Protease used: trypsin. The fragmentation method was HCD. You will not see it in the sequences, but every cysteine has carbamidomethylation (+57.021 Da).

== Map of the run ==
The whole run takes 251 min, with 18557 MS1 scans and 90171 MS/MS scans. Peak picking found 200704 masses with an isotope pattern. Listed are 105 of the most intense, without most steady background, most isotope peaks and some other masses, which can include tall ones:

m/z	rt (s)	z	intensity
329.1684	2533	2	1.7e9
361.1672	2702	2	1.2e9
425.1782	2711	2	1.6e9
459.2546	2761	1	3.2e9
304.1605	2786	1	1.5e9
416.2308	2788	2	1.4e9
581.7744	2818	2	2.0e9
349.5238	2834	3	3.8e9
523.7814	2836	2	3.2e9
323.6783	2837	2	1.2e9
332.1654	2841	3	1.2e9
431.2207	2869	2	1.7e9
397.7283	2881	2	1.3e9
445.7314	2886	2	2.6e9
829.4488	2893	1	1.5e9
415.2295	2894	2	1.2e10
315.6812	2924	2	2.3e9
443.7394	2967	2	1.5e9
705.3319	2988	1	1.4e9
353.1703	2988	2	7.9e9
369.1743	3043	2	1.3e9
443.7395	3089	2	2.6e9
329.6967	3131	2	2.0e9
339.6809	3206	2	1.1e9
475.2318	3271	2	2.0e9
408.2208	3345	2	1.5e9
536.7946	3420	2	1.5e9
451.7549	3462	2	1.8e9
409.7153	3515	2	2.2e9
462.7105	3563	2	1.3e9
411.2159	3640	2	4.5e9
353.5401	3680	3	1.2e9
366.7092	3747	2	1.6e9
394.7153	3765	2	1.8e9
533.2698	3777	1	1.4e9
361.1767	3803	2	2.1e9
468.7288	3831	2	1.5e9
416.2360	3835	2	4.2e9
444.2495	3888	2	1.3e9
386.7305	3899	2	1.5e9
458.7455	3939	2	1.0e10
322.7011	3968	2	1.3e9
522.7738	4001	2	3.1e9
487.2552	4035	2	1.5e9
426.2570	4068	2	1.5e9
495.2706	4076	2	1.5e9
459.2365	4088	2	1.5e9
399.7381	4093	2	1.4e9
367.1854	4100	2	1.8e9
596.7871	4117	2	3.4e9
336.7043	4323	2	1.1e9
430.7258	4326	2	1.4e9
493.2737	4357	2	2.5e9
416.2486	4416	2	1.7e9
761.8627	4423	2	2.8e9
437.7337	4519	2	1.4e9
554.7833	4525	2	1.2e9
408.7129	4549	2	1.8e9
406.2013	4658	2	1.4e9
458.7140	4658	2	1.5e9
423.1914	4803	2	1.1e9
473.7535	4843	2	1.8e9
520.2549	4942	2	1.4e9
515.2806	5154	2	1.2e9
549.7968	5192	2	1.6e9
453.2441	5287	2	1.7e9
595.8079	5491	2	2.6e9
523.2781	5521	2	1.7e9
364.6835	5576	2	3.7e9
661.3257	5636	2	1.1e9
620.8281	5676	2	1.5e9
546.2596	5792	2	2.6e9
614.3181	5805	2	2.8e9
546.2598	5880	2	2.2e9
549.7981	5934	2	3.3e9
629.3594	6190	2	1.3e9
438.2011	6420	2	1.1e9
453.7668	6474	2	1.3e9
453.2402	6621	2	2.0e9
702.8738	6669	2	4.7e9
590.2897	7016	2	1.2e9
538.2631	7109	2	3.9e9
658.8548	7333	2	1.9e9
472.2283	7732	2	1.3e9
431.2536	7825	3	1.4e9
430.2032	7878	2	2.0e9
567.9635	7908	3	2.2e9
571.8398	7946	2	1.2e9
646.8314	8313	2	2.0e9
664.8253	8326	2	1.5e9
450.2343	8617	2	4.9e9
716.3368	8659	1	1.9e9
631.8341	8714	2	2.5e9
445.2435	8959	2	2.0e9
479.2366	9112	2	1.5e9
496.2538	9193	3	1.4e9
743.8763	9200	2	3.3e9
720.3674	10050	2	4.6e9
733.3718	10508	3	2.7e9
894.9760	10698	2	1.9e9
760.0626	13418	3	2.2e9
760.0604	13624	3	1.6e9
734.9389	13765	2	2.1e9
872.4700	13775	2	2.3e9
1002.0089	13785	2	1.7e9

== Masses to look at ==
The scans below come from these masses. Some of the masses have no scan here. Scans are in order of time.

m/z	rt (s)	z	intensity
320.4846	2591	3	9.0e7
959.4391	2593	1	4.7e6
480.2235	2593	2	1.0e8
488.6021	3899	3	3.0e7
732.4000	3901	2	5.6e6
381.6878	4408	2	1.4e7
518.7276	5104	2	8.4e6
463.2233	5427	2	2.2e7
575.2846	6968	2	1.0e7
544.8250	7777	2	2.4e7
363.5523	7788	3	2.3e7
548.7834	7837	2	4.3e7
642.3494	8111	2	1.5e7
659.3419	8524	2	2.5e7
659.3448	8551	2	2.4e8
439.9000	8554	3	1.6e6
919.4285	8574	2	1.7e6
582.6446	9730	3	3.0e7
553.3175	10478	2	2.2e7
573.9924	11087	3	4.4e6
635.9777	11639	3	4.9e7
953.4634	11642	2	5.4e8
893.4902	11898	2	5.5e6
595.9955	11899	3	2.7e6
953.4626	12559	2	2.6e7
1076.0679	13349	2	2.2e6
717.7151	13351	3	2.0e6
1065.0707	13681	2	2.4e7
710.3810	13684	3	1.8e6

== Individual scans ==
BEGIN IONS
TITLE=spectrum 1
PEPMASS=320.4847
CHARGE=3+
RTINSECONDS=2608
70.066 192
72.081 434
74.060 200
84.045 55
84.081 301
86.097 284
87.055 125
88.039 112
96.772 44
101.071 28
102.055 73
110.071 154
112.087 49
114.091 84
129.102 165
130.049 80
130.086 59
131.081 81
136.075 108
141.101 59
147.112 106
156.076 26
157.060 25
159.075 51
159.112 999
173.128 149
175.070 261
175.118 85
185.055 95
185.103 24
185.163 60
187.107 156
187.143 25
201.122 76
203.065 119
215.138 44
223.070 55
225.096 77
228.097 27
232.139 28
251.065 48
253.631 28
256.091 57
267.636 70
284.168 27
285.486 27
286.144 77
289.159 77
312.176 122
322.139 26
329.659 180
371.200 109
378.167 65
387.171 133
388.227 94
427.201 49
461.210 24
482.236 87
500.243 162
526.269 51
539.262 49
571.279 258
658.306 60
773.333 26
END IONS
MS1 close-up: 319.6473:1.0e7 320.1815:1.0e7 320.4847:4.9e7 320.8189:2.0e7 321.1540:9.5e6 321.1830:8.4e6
Best candidate: SVDSAESHK
Confidence: 99%
Runners-up: n/a
Marked peaks: a2 159.112, imm. V 72.081, imm. K-NH3 84.081, int DS-CO 175.070, y5 571.279, y1++ 74.060, y6++ 329.659, y1-H2O 129.102, y4 500.243, b2 187.107, imm. H 110.071, y7++ 387.171, int DS 203.065, imm. D 88.039, y3 371.200, y1 147.112, int DS-H2O 185.055, y4-H2O 482.236, int SA-CO 131.081, y5++ 286.144, int SH 225.096, imm. E 102.055, y7-H2O++ 378.167, y6 658.306, y1-NH3 130.086, imm. E-H2O 84.045, int SA 159.075, y2 284.168, y7 773.333

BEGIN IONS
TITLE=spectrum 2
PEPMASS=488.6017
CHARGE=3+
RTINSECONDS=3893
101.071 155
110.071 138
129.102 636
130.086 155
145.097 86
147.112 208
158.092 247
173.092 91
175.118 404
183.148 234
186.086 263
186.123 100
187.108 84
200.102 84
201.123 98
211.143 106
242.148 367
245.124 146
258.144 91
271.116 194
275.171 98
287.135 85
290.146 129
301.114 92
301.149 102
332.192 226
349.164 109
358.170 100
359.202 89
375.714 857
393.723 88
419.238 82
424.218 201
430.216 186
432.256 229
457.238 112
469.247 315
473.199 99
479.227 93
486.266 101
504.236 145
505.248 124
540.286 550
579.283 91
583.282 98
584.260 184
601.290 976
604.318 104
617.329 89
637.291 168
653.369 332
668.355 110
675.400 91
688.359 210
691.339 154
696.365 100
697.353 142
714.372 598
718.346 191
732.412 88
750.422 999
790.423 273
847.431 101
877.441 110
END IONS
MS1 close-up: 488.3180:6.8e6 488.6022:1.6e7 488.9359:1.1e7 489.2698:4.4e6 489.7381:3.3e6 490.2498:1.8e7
Best candidate: KTANADLPLAHGQK
Confidence: 99%
Runners-up: n/a
Marked peaks: y7 750.422, b6 601.290, y7++ 375.714, y1-H2O 129.102, b7 714.372, y5 540.286, y6 653.369, y4 469.247, int AN 186.086, int AN-CO 158.092, int LP-CO 183.148, y8++ 432.256, y3 332.192, y1 147.112, b6-NH3 584.260, imm. Q 101.071, y1-NH3 130.086, b7-NH3 697.353, imm. H 110.071, y13++ 668.355, int LP 211.143, int PLAHGQ 604.318, b6++ 301.149, b5 486.266, int TANA 358.170, b7-H2O 696.365, b6-H2O 583.282, y2 275.171, int NAD 301.114, y2-NH3 258.144, int TA 173.092, int TA-CO 145.097, int TAN 287.135, int PLAH 419.238

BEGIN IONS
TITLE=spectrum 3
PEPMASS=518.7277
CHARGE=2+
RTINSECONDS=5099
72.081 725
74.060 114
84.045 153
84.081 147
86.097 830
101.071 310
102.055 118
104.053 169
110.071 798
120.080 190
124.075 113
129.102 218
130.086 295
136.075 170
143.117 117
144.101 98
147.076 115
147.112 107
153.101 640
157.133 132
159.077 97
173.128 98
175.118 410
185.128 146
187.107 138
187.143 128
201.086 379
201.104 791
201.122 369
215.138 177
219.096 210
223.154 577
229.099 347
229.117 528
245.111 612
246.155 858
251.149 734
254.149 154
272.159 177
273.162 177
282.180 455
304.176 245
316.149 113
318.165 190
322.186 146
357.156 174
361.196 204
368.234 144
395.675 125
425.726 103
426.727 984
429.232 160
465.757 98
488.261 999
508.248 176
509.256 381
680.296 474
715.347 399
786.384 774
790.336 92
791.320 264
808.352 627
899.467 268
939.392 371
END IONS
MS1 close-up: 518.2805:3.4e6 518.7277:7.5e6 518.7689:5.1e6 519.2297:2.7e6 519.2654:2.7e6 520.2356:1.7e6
Best candidate: PMQGDFDAR
Confidence: 99%
Runners-up: n/a
Marked peaks: y2 246.155, a2 201.104, y7 808.352, y6 680.296, y1 175.118, y8 939.392, b2 229.099, imm. Q 101.071, y7-NH3 791.320, imm. F 120.080, y4 508.248, b3 357.156, imm. M 104.053, imm. Q-NH3 84.045, y7-H2O++ 395.675, y7-H2O 790.336

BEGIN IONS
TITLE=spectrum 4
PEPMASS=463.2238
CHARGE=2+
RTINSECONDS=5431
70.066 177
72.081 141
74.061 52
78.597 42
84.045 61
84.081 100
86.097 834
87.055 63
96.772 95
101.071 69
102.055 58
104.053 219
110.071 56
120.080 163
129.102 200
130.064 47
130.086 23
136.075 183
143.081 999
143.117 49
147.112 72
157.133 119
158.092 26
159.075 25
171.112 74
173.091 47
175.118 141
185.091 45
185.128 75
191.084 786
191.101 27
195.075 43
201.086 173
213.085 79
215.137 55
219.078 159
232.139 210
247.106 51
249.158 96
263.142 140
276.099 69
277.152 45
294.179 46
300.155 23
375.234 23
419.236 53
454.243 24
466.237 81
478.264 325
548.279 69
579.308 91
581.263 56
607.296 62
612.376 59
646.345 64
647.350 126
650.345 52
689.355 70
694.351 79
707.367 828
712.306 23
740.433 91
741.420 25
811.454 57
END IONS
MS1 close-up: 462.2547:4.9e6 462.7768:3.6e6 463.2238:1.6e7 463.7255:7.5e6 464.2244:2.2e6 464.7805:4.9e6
Best candidate: AM[+15.9949]GATPSFK
Confidence: 90%
Runners-up: n/a
Marked peaks: y7 707.367, a2 191.084, y4 478.264, imm. M 104.053, y1-H2O 129.102, imm. P 70.066, imm. F 120.080, b2 219.078, imm. K-NH3 84.081, y5 579.308, y1 147.112, y7-H2O 689.355, b3 276.099, y6 650.345, imm. T 74.061, y2 294.179, y2-NH3 277.152, y1-NH3 130.086

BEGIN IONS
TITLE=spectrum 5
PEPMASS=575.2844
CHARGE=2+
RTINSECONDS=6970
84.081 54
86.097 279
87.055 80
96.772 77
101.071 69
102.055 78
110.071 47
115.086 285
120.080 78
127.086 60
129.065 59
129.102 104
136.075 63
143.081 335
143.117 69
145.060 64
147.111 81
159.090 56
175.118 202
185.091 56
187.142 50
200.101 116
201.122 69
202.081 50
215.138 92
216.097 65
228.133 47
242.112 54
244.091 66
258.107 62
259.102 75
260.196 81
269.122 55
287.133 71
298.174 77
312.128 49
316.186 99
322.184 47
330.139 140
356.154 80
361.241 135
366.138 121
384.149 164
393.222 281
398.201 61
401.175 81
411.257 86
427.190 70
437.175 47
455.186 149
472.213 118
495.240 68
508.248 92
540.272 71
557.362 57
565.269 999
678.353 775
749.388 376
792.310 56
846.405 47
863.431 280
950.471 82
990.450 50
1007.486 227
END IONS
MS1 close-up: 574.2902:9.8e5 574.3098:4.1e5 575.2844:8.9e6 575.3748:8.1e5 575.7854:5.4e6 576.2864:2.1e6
Best candidate: AAGSNAIGDAFR
Confidence: 99%
Runners-up: n/a
Marked peaks: y5 565.269, y6 678.353, y7 749.388, b2 143.081, a2 115.086, y3 393.222, y8 863.431, imm. L/I 86.097, y10 1007.486, y1 175.118, b5-NH3 384.149, b6-NH3 455.186, int AGSN 330.139, b6 472.213, b3 200.101, y4 508.248, y9 950.471, b5 401.175, imm. N 87.055, imm. F 120.080, int GSN 259.102, b4 287.133, int AG-CO 101.071, y10-H2O++ 495.240, int GDA 244.091, int AGS 216.097, int GS 145.060, int AG 129.065, b4-H2O 269.122, int SN 202.081, y10-NH3 990.450, y8-NH3 846.405, y2 322.184

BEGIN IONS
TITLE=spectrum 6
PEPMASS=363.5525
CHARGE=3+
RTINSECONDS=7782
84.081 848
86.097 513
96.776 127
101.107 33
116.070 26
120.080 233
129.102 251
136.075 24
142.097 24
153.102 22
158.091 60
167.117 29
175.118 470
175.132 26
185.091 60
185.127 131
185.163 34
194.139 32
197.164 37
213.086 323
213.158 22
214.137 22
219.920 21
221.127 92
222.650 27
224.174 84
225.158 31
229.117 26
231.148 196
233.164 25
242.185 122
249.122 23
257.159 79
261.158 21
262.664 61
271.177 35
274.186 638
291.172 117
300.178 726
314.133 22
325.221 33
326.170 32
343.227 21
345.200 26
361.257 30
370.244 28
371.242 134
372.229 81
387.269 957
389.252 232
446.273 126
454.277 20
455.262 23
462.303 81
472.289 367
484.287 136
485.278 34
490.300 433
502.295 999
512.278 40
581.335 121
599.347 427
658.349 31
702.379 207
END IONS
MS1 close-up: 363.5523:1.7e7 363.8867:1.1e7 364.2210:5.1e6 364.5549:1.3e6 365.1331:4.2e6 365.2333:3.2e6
Best candidate: KLFTPDLVR
Confidence: 99%
Runners-up: n/a
Marked peaks: y4 502.295, y3 387.269, imm. K-NH3 84.081, y5++ 300.178, y2 274.186, imm. L/I 86.097, y1 175.118, b4 490.300, y5 599.347, b4-H2O 472.289, int PD 213.086, imm. F 120.080, b3 389.252, b6 702.379, y4-H2O 484.287, b3-H2O 371.242, b2 242.185, y5-H2O 581.335, y5-H2O++ 291.172, int FT-CO 221.127, b2-H2O 224.174, b3-NH3 372.229, a4 462.303, y2-NH3 257.159, int PD-CO 185.091, y1-NH3 158.091, int LV-CO 185.163, a1 101.107, int PDL 326.170, y3++ 194.139, b2-NH3 225.158, a3 361.257, y3-NH3 370.244, int DL 229.117, int LF-CO 233.164, int FT 249.122, int LV 213.158, int TPD 314.133, int LF 261.158

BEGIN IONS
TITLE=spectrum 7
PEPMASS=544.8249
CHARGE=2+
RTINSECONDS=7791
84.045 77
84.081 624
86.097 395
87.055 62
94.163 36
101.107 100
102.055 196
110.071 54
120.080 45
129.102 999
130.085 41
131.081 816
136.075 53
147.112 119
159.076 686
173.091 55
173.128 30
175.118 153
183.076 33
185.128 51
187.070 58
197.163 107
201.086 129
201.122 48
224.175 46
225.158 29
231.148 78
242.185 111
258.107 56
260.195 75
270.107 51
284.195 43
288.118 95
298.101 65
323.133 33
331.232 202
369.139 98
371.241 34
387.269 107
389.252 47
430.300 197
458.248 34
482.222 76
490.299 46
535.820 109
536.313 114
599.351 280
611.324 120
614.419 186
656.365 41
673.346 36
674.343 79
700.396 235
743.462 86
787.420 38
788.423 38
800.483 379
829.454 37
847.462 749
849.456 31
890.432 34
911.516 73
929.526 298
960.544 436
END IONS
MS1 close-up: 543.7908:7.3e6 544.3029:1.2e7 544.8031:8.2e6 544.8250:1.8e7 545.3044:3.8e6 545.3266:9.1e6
Same neutral mass as scan 6, at another charge and at about the same time. Recurring here: that scan's b2, b3, b4, y1, y3 and y5.
Best candidate: KLFTPDLVR
Confidence: 99%
Runners-up: n/a
Marked peaks: y7 847.462, imm. K-NH3 84.081, y8 960.544, imm. L/I 86.097, y5 599.351, y6 700.396, y1 175.118, p-NH3++ 536.313, b2 242.185, p-H2O++ 535.820, y3 387.269, a1 101.107, b3 389.252, b4 490.299, b2-H2O 224.175, imm. F 120.080, y7-H2O 829.454, b3-H2O 371.241, b2-NH3 225.158

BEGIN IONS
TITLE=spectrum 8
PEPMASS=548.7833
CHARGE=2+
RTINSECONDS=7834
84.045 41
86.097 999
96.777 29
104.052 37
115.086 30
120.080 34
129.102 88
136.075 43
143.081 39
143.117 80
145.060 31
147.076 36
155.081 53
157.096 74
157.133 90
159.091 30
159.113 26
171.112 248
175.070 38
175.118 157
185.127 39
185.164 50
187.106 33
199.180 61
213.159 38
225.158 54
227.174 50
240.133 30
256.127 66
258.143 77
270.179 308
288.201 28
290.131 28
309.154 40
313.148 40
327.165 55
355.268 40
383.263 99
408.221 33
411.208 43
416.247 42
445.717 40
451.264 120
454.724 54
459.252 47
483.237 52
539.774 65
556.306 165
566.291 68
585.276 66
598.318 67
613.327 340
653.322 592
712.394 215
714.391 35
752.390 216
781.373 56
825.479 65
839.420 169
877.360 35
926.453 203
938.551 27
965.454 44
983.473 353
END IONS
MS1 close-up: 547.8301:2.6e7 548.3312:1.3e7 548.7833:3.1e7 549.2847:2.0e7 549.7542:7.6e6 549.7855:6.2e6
Best candidate: LGSSVSDYIR
Confidence: 99%
Runners-up: n/a
Marked peaks: imm. L/I 86.097, y5 653.322, y9 983.473, b2 171.112, y6 752.390, y8 926.453, y7 839.420, y1 175.118, y3 451.264, a2 143.117, b3 258.143, y4 566.291, p-H2O++ 539.774, y5++ 327.165, y8-H2O++ 454.724, y9-H2O++ 483.237, imm. Y 136.075, y7-H2O++ 411.208, int SS 175.070, int SS-CO 147.076, int SV 187.106, int GS 145.060, b3-H2O 240.133, y2 288.201, int SV-CO 159.113

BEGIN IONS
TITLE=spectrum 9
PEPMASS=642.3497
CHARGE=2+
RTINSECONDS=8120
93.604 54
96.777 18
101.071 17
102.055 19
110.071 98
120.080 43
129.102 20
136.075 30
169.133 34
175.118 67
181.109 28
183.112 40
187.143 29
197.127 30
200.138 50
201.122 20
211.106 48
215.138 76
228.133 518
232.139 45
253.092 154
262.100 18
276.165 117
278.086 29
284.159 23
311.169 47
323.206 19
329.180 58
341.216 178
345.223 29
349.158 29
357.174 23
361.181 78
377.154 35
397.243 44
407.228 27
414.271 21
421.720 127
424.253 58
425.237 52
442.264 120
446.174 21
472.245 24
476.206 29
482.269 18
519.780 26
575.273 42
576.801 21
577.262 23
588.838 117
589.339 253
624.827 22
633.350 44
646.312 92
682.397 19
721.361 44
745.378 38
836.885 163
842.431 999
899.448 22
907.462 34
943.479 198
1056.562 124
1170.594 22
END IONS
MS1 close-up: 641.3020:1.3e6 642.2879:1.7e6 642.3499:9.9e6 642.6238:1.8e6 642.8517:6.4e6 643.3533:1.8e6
Best candidate: INLTPVAVDEGR
Confidence: 99%
Runners-up: n/a
Marked peaks: y8 842.431, b2 228.133, y9 943.479, b3 341.216, y8++ 421.720, y10 1056.562, b4 442.264, y6 646.312, y3 361.181, int LT 215.138, y1 175.118, int NLT 329.180, b4-H2O 424.253, b4-NH3 425.237, a2 200.138, b2-NH3 211.106, int NLT-H2O 311.169, y2 232.139, y5 575.273, y7 745.378, int PV-CO 169.133, int PV 197.127, int LT-CO 187.143, y4 476.206, y10-H2O++ 519.780, y9++ 472.245, y11 1170.594, y11-H2O++ 576.801, a4 414.271, imm. E 102.055, b3-H2O 323.206

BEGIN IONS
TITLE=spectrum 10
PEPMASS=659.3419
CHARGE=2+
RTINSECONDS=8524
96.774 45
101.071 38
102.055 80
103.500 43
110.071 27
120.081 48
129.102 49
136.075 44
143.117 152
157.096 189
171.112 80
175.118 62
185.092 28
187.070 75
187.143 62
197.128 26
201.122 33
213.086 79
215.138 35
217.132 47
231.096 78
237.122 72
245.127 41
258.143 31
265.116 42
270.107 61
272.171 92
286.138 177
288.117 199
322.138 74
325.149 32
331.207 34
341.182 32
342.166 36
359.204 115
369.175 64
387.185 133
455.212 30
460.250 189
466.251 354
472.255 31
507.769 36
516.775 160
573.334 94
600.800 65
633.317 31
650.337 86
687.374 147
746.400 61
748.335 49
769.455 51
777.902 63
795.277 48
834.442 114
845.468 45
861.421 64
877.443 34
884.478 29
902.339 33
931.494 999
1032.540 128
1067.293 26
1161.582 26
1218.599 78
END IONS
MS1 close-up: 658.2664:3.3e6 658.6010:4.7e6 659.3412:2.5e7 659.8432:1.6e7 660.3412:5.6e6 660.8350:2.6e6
Best candidate: VGETPFNITSPR
Confidence: 99%
Runners-up: n/a
Marked peaks: y8 931.494, y8++ 466.251, int GET 288.117, y4 460.250, b2 157.096, b3 286.138, y9++ 516.775, y6 687.374, b4 387.185, y9 1032.540, y3 359.204, y7 834.442, y5 573.334, y2 272.171, p-H2O++ 650.337, imm. E 102.055, int ET-H2O 213.086, y11 1218.599, int ET 231.096, int GE 187.070, y11-H2O++ 600.800, b4-H2O 369.175, int IT-CO 187.143, y1 175.118, int GET-H2O 270.107, a2 129.102, imm. F 120.081, int PF-CO 217.132, int PF 245.127, y9-H2O++ 507.769, int IT 215.138, a3 258.143, int PFNI 472.255, int SP 185.092, y10 1161.582, int IT-H2O 197.128

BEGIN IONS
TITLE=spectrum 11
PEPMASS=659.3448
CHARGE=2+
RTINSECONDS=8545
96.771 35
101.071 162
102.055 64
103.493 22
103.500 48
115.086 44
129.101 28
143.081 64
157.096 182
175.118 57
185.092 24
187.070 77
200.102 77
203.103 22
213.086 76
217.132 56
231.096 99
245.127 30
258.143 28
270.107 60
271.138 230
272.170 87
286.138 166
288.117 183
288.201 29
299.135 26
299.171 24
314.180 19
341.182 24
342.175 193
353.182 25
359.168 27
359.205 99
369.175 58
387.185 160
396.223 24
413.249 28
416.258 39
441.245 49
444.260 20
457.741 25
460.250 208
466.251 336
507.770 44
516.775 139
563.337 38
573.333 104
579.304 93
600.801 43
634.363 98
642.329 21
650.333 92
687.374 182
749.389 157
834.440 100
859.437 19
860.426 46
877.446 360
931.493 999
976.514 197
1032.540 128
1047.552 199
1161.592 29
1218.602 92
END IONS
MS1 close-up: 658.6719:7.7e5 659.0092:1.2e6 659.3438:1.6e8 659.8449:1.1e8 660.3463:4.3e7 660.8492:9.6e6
The same precursor as scan 10 and at about the same time. Shared peaks include that scan's y6, y7, y8, y8++, y9, y9++, y10 and y11.
Best candidate: VGETPFNITSPR
Confidence: 99%
Runners-up: n/a
Marked peaks: y8 931.493, y8++ 466.251, y4 460.250, y3-NH3 342.175, int GET 288.117, y6 687.374, b2 157.096, b3 286.138, b4 387.185, y9++ 516.775, y9 1032.540, y5 573.333, y7 834.440, y3 359.205, int ET 231.096, p-H2O++ 650.333, y11 1218.602, y2 272.170, int GE 187.070, int ET-H2O 213.086, imm. E 102.055, int GET-H2O 270.107, b4-H2O 369.175, y1 175.118, int PF-CO 217.132, y9-H2O++ 507.770, y11-H2O++ 600.801, int PF 245.127, y10 1161.592, a2 129.101, a3 258.143, int PFN 359.168, y8-NH3++ 457.741, int SP 185.092, int ET-CO 203.103

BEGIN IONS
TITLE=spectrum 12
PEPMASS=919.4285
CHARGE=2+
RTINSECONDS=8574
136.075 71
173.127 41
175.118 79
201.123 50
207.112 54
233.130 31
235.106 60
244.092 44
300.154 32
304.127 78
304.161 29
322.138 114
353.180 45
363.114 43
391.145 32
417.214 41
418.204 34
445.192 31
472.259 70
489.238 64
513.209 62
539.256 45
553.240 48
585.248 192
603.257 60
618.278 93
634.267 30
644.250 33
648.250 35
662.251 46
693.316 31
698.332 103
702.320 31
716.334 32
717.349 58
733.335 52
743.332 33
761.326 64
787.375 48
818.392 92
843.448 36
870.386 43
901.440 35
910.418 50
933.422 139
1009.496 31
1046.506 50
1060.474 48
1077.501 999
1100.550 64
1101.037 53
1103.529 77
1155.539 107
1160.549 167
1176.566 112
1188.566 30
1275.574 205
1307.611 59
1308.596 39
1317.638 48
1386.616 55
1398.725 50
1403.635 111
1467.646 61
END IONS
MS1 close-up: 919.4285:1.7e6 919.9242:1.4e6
Best candidate: AYSLQDGGLDTVEANER
Confidence: 99%
Runners-up: n/a
Marked peaks: y12 1275.574, y11 1160.549, y8 933.422, b3 322.138, y13 1403.635, y5 618.278, y7 818.392, y1 175.118, b3-H2O 304.127, y10 1103.529, imm. Y 136.075, y4 489.238, b2 235.106, y6 717.349, y13-NH3 1386.616, a2 207.112, p-H2O++ 910.418, y9 1046.506, b4-H2O 417.214, y3 418.204, int VEA 300.154, y13++ 702.320, y13-H2O++ 693.316, int DTVE 445.192, y2 304.161

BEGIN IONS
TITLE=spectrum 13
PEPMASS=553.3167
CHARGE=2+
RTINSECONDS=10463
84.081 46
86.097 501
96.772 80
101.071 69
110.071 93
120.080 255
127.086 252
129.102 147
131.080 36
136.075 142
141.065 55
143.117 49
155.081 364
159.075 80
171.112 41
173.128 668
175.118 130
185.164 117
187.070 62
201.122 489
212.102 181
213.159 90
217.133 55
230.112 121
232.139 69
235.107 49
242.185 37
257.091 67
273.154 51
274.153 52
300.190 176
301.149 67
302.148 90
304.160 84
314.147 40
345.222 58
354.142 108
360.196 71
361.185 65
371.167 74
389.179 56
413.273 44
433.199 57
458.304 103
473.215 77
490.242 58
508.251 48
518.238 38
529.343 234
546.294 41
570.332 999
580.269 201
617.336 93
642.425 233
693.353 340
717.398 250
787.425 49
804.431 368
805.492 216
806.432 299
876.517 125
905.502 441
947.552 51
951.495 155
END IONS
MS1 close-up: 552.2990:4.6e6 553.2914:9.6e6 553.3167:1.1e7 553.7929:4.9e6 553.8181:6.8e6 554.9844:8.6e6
Best candidate: ASAAYLALLGR
Confidence: 90%
Runners-up: n/a
Marked peaks: imm. L/I 86.097, y5 529.343, y6 642.425, y7 805.492, b3-H2O 212.102, imm. Y 136.075, y1 175.118, y8 876.517, b3 230.112, y4 458.304, b2 159.075, y2 232.139, b4 301.149, y3 345.222, b2-H2O 141.065, y9 947.552, a4 273.154, a2 131.080

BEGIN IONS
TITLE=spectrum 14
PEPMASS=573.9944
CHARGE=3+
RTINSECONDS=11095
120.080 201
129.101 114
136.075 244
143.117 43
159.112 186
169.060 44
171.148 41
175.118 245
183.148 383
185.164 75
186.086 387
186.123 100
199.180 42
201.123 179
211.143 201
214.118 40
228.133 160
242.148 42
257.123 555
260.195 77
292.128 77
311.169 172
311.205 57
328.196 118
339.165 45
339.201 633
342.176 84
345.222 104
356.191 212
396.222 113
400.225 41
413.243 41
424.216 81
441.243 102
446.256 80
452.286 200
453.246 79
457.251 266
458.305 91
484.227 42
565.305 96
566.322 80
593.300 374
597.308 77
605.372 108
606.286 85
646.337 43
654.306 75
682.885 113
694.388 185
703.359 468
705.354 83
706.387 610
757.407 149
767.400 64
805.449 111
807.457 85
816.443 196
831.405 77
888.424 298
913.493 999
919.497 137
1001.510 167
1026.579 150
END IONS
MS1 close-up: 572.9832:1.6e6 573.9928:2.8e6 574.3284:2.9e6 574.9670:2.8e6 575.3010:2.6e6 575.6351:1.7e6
Best candidate: not identified

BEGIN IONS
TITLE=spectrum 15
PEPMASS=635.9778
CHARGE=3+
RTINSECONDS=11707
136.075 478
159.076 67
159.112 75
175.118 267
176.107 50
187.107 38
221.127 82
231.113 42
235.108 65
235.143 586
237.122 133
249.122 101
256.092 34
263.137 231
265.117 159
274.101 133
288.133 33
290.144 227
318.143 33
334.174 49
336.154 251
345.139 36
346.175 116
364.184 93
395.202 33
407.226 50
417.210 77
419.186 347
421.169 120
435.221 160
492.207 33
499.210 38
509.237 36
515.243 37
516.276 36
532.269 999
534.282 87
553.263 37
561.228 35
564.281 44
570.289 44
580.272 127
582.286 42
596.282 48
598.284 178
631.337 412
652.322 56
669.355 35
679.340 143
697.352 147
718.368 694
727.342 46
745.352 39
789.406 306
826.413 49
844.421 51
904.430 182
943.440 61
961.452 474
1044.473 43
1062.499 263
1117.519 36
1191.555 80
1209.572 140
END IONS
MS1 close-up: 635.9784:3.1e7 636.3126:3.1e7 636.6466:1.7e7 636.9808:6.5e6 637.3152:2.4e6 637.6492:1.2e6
Best candidate: YVTYAVFTGDASVLEDR
Confidence: 99%
Runners-up: n/a
Marked peaks: y4 532.269, y6 718.368, a2 235.143, imm. Y 136.075, y9 961.452, y5 631.337, y3 419.186, y7 789.406, y1 175.118, y10 1062.499, int TYA 336.154, b2 263.137, y2 290.144, y8 904.430, b5 598.284, int VTYA 435.221, int TY 265.117, b6 697.352, b6-H2O 679.340, y11 1209.572, int TY-CO 237.122, int TGD 274.101, b5-H2O 580.272, int FTGD 421.169, b3-H2O 346.175, int FT 249.122, b3 364.184, int FT-CO 221.127, y11-H2O 1191.555, int SV-CO 159.112, int TG 159.076, int YA 235.108, y9-H2O 943.440, b7 844.421, int YAV 334.174, b7-H2O 826.413, y11-H2O++ 596.282, a5 570.289, int FT-H2O 231.113, int SV 187.107, y4-NH3 515.243, int TGDA 345.139, b10 1117.519, b4-H2O 509.237, a6 669.355, int TGD-H2O 256.092, y7++ 395.202, int TYA-H2O 318.143

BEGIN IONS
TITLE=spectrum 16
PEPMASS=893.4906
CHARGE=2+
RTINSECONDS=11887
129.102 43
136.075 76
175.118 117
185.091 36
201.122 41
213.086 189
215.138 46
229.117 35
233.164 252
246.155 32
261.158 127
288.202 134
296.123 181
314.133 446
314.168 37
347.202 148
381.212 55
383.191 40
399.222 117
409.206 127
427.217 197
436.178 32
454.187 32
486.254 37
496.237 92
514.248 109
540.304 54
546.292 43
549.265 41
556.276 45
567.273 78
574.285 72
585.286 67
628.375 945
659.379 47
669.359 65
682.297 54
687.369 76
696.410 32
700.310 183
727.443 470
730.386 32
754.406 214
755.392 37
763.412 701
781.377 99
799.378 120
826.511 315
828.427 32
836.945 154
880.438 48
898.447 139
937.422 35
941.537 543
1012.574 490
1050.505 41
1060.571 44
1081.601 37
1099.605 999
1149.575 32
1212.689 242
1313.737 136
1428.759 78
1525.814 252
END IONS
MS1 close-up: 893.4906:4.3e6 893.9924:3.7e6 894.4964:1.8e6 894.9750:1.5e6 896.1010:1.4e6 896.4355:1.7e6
Best candidate: IFPDTLSADVVPALTAR
Confidence: 99%
Runners-up: n/a
Marked peaks: y11 1099.605, y6 628.375, y15++ 763.412, y9 941.537, y10 1012.574, y7 727.443, int PDT 314.133, y8 826.511, y15 1525.814, a2 233.164, y12 1212.689, y15-H2O++ 754.406, int PDTL 427.217, int PD 213.086, int PDT-H2O 296.123, y16++ 836.945, y3 347.202, y13 1313.737, b2 261.158, y1 175.118, int PDTLS 514.248, y14 1428.759, b6 687.369, b5 574.285, int PDTLSA 585.286, b6-H2O 669.359, int TL 215.138, b5-H2O 556.276, a5 546.292, int LS 201.122, int DVV 314.168, y11-H2O 1081.601, int PD-CO 185.091, y16-NH3++ 828.427, y2 246.155

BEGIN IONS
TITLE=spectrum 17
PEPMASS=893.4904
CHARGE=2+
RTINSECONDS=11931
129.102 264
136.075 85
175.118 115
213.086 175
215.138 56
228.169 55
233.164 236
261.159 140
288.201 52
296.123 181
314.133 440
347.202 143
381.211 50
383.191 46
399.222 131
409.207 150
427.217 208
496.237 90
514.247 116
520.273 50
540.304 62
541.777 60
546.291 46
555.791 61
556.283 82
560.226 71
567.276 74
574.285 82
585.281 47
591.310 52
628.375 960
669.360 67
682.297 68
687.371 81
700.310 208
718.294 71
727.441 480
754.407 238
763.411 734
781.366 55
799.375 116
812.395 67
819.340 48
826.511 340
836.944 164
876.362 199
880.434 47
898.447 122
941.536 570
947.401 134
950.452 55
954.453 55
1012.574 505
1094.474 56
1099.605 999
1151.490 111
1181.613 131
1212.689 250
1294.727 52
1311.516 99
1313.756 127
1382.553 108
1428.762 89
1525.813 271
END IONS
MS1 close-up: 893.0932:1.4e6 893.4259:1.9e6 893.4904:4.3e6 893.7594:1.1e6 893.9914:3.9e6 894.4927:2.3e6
Same precursor as scan 16. Recurring here: that scan's y9, y10, y11, y12, y14, y15, y15++ and y16++.
Best candidate: IFPDTLSADVVPALTAR
Confidence: 99%
Runners-up: n/a
Marked peaks: y11 1099.605, y6 628.375, y15++ 763.411, y9 941.536, y10 1012.574, y7 727.441, int PDT 314.133, y8 826.511, y15 1525.813, y12 1212.689, y15-H2O++ 754.407, a2 233.164, int PDTL 427.217, int PDT-H2O 296.123, int PD 213.086, y16++ 836.944, y3 347.202, b2 261.159, int PDTLS 514.247, y1 175.118, y14 1428.762, b5 574.285, b6 687.371, b6-H2O 669.360, int TL 215.138, int PDTLSA 585.281, a5 546.291

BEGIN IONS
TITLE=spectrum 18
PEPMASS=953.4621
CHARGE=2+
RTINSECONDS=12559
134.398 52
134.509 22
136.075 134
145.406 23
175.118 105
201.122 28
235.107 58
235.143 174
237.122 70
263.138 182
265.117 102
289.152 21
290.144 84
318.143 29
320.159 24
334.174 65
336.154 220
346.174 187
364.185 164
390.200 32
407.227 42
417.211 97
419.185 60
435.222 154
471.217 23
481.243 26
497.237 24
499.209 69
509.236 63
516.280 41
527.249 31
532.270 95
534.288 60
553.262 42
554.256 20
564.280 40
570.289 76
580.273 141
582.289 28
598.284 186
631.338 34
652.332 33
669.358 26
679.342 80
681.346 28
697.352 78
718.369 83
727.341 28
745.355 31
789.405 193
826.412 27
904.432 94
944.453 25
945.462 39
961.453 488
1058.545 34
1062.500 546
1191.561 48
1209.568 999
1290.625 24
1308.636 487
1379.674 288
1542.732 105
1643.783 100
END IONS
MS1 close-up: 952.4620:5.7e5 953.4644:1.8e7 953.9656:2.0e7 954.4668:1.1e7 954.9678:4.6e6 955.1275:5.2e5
Same neutral mass as scan 15, in a different charge state, but 14 min later. Shared peaks include scan 15's y4, y5, y6, y7, y8, y9, y10 and y11.
Best candidate: YVTYAVFTGDASVLEDR
Confidence: 99%
Runners-up: n/a
Marked peaks: y11 1209.568, y10 1062.500, y9 961.453, y12 1308.636, y13 1379.674, int TYA 336.154, y7 789.405, b3-H2O 346.174, b5 598.284, b2 263.138, a2 235.143, b3 364.185, int VTYA 435.222, b5-H2O 580.273, imm. Y 136.075, y1 175.118, y14 1542.732, int TY 265.117, y15 1643.783, y4 532.270, y8 904.432, y2 290.144, y6 718.369, b6-H2O 679.342, b6 697.352, a5 570.289, int TY-CO 237.122, int YAV 334.174, b4-H2O 509.236, y3 419.185, int YA 235.107, y11-H2O 1191.561, b8 945.462, y5 631.338, b4 527.249, int TYA-H2O 318.143, int VT 201.122, b7-H2O 826.412, int YAVF 481.243, a6 669.358, p-H2O++ 944.453, y12-H2O 1290.625

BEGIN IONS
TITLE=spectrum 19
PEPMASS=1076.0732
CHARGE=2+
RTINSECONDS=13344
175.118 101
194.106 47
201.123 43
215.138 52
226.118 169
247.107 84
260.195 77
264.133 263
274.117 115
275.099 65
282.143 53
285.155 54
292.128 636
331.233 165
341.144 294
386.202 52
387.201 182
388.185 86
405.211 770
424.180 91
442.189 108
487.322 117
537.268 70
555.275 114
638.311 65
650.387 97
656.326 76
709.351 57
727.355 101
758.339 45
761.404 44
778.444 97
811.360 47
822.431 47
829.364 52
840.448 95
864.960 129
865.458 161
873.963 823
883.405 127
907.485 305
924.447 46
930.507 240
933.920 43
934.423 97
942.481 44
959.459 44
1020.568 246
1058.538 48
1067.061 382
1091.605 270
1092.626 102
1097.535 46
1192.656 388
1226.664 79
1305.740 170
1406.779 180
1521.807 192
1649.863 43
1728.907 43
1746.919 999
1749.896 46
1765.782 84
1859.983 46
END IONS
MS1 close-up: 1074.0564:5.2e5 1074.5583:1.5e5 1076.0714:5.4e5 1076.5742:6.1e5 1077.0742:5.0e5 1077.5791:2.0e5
Best candidate: QYLPQDTLTAIEQYGVAIK
Confidence: 99%
Runners-up: n/a
Marked peaks: y16 1746.919, y16++ 873.963, b3 405.211, b2 292.128, y11 1192.656, p-H2O++ 1067.061, y8 907.485, int PQD 341.144, y10 1091.605, a2 264.133, y9 1020.568, y17++ 930.507, y14 1521.807, b3-H2O 387.201, y13 1406.779, y12 1305.740, int PQ 226.118, y3 331.233, y16-NH3++ 865.458, y16-H2O++ 864.960, y5 487.322, b2-H2O 274.117, int PQDTL 555.275, int PQDT 442.189, y7 778.444, y6 650.387, b3-NH3 388.185, y2 260.195, int PQDTLT 656.326, b2-NH3 275.099, b7-NH3 829.364, int TL 215.138, y14++ 761.404, y16-H2O 1728.907, y15 1649.863

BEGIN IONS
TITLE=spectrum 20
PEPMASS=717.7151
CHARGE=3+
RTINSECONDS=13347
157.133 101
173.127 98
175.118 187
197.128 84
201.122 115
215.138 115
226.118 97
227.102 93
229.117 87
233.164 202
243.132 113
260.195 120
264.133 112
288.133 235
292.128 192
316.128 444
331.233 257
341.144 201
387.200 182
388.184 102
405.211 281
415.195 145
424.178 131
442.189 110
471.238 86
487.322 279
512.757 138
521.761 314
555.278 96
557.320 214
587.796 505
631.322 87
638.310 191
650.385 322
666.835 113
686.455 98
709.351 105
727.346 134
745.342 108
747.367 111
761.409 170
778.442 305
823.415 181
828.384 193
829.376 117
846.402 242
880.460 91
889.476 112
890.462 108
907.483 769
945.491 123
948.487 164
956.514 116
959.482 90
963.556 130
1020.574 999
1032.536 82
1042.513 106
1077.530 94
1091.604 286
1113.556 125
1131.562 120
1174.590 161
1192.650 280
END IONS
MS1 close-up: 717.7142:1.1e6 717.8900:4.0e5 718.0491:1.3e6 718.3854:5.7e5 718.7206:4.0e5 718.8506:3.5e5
The same neutral mass as scan 19, in a different charge state and at about the same time. Shared peaks include scan 19's y5, y6, y7, y8, y9, y10, y11 and y14++.
Best candidate: QYLPQDTLTAIEQYGVAIK
Confidence: 99%
Runners-up: n/a
Marked peaks: y9 1020.574, y8 907.483, y6 650.385, y7 778.442, y10 1091.604, b3 405.211, y11 1192.650, y5 487.322, y3 331.233, b7 846.402, int PQD 341.144, b7-H2O 828.384, b2 292.128, b3-H2O 387.200, y14++ 761.409, b10-H2O 1113.556, b10 1131.562, y2 260.195, b7-NH3 829.376, int TL 215.138, int IE 243.132, y8-H2O 889.476, a2 264.133, int PQDT 442.189, y8-NH3 890.462, b6 745.342, b9-H2O 1042.513, b3-NH3 388.184, int PQ 226.118, int PQDTL 555.278, b8 959.482, int TL-H2O 197.128

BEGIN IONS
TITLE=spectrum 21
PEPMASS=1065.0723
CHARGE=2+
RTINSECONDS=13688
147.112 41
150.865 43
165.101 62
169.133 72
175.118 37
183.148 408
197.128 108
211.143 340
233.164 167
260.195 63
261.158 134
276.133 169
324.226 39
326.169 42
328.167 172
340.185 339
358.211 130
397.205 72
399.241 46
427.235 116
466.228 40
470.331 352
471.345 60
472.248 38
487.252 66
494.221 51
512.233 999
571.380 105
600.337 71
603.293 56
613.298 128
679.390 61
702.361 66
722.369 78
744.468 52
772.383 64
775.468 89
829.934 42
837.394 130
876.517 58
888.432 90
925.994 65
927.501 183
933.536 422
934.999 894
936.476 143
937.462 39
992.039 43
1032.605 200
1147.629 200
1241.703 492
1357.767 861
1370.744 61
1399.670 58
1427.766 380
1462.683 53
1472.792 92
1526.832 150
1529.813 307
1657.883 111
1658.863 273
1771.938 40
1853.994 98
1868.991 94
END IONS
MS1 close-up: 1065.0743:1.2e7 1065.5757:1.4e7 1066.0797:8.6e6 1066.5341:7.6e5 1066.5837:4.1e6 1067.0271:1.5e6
Best candidate: FLPIEGDPIDVGTGFTPLLK
Confidence: 99%
Runners-up: n/a
Marked peaks: int PIEGD 512.233, y18++ 934.999, y13 1357.767, y9 933.536, int LP-CO 183.148, y4 470.331, int LP 211.143, int PIE 340.185, y15 1529.813, y16 1658.863, y11 1147.629, y10 1032.605, a2 233.164, b2 261.158, b3 358.211, y5 571.380, y18 1868.991, y14 1472.792, y7 775.468, int PIEG 397.205, b5 600.337, y18-H2O++ 925.994, b7 772.383, y2 260.195, y13++ 679.390, y8 876.517, y16++ 829.934, int DPI 326.169, y1 147.112, y17 1771.938, int LPI 324.226

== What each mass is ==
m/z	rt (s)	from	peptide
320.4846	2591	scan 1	SVDSAESHK
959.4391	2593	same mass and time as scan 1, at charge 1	SVDSAESHK
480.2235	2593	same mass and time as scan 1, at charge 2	SVDSAESHK
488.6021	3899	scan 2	KTANADLPLAHGQK
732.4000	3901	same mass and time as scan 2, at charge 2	KTANADLPLAHGQK
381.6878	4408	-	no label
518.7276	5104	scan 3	PMQGDFDAR
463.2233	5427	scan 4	AM[+15.9949]GATPSFK
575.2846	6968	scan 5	AAGSNAIGDAFR
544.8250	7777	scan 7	KLFTPDLVR
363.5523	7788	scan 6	KLFTPDLVR
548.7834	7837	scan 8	LGSSVSDYIR
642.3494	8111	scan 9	INLTPVAVDEGR
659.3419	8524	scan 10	VGETPFNITSPR
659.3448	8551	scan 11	VGETPFNITSPR
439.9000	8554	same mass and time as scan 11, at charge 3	VGETPFNITSPR
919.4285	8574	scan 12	AYSLQDGGLDTVEANER
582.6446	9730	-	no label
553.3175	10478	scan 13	ASAAYLALLGR
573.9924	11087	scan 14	no label
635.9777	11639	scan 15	YVTYAVFTGDASVLEDR
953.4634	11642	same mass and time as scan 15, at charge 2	YVTYAVFTGDASVLEDR
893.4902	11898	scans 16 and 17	IFPDTLSADVVPALTAR
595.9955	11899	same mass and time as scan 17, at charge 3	IFPDTLSADVVPALTAR
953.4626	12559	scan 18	YVTYAVFTGDASVLEDR
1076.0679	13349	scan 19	QYLPQDTLTAIEQYGVAIK
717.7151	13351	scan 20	QYLPQDTLTAIEQYGVAIK
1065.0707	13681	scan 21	FLPIEGDPIDVGTGFTPLLK
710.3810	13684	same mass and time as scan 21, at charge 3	FLPIEGDPIDVGTGFTPLLK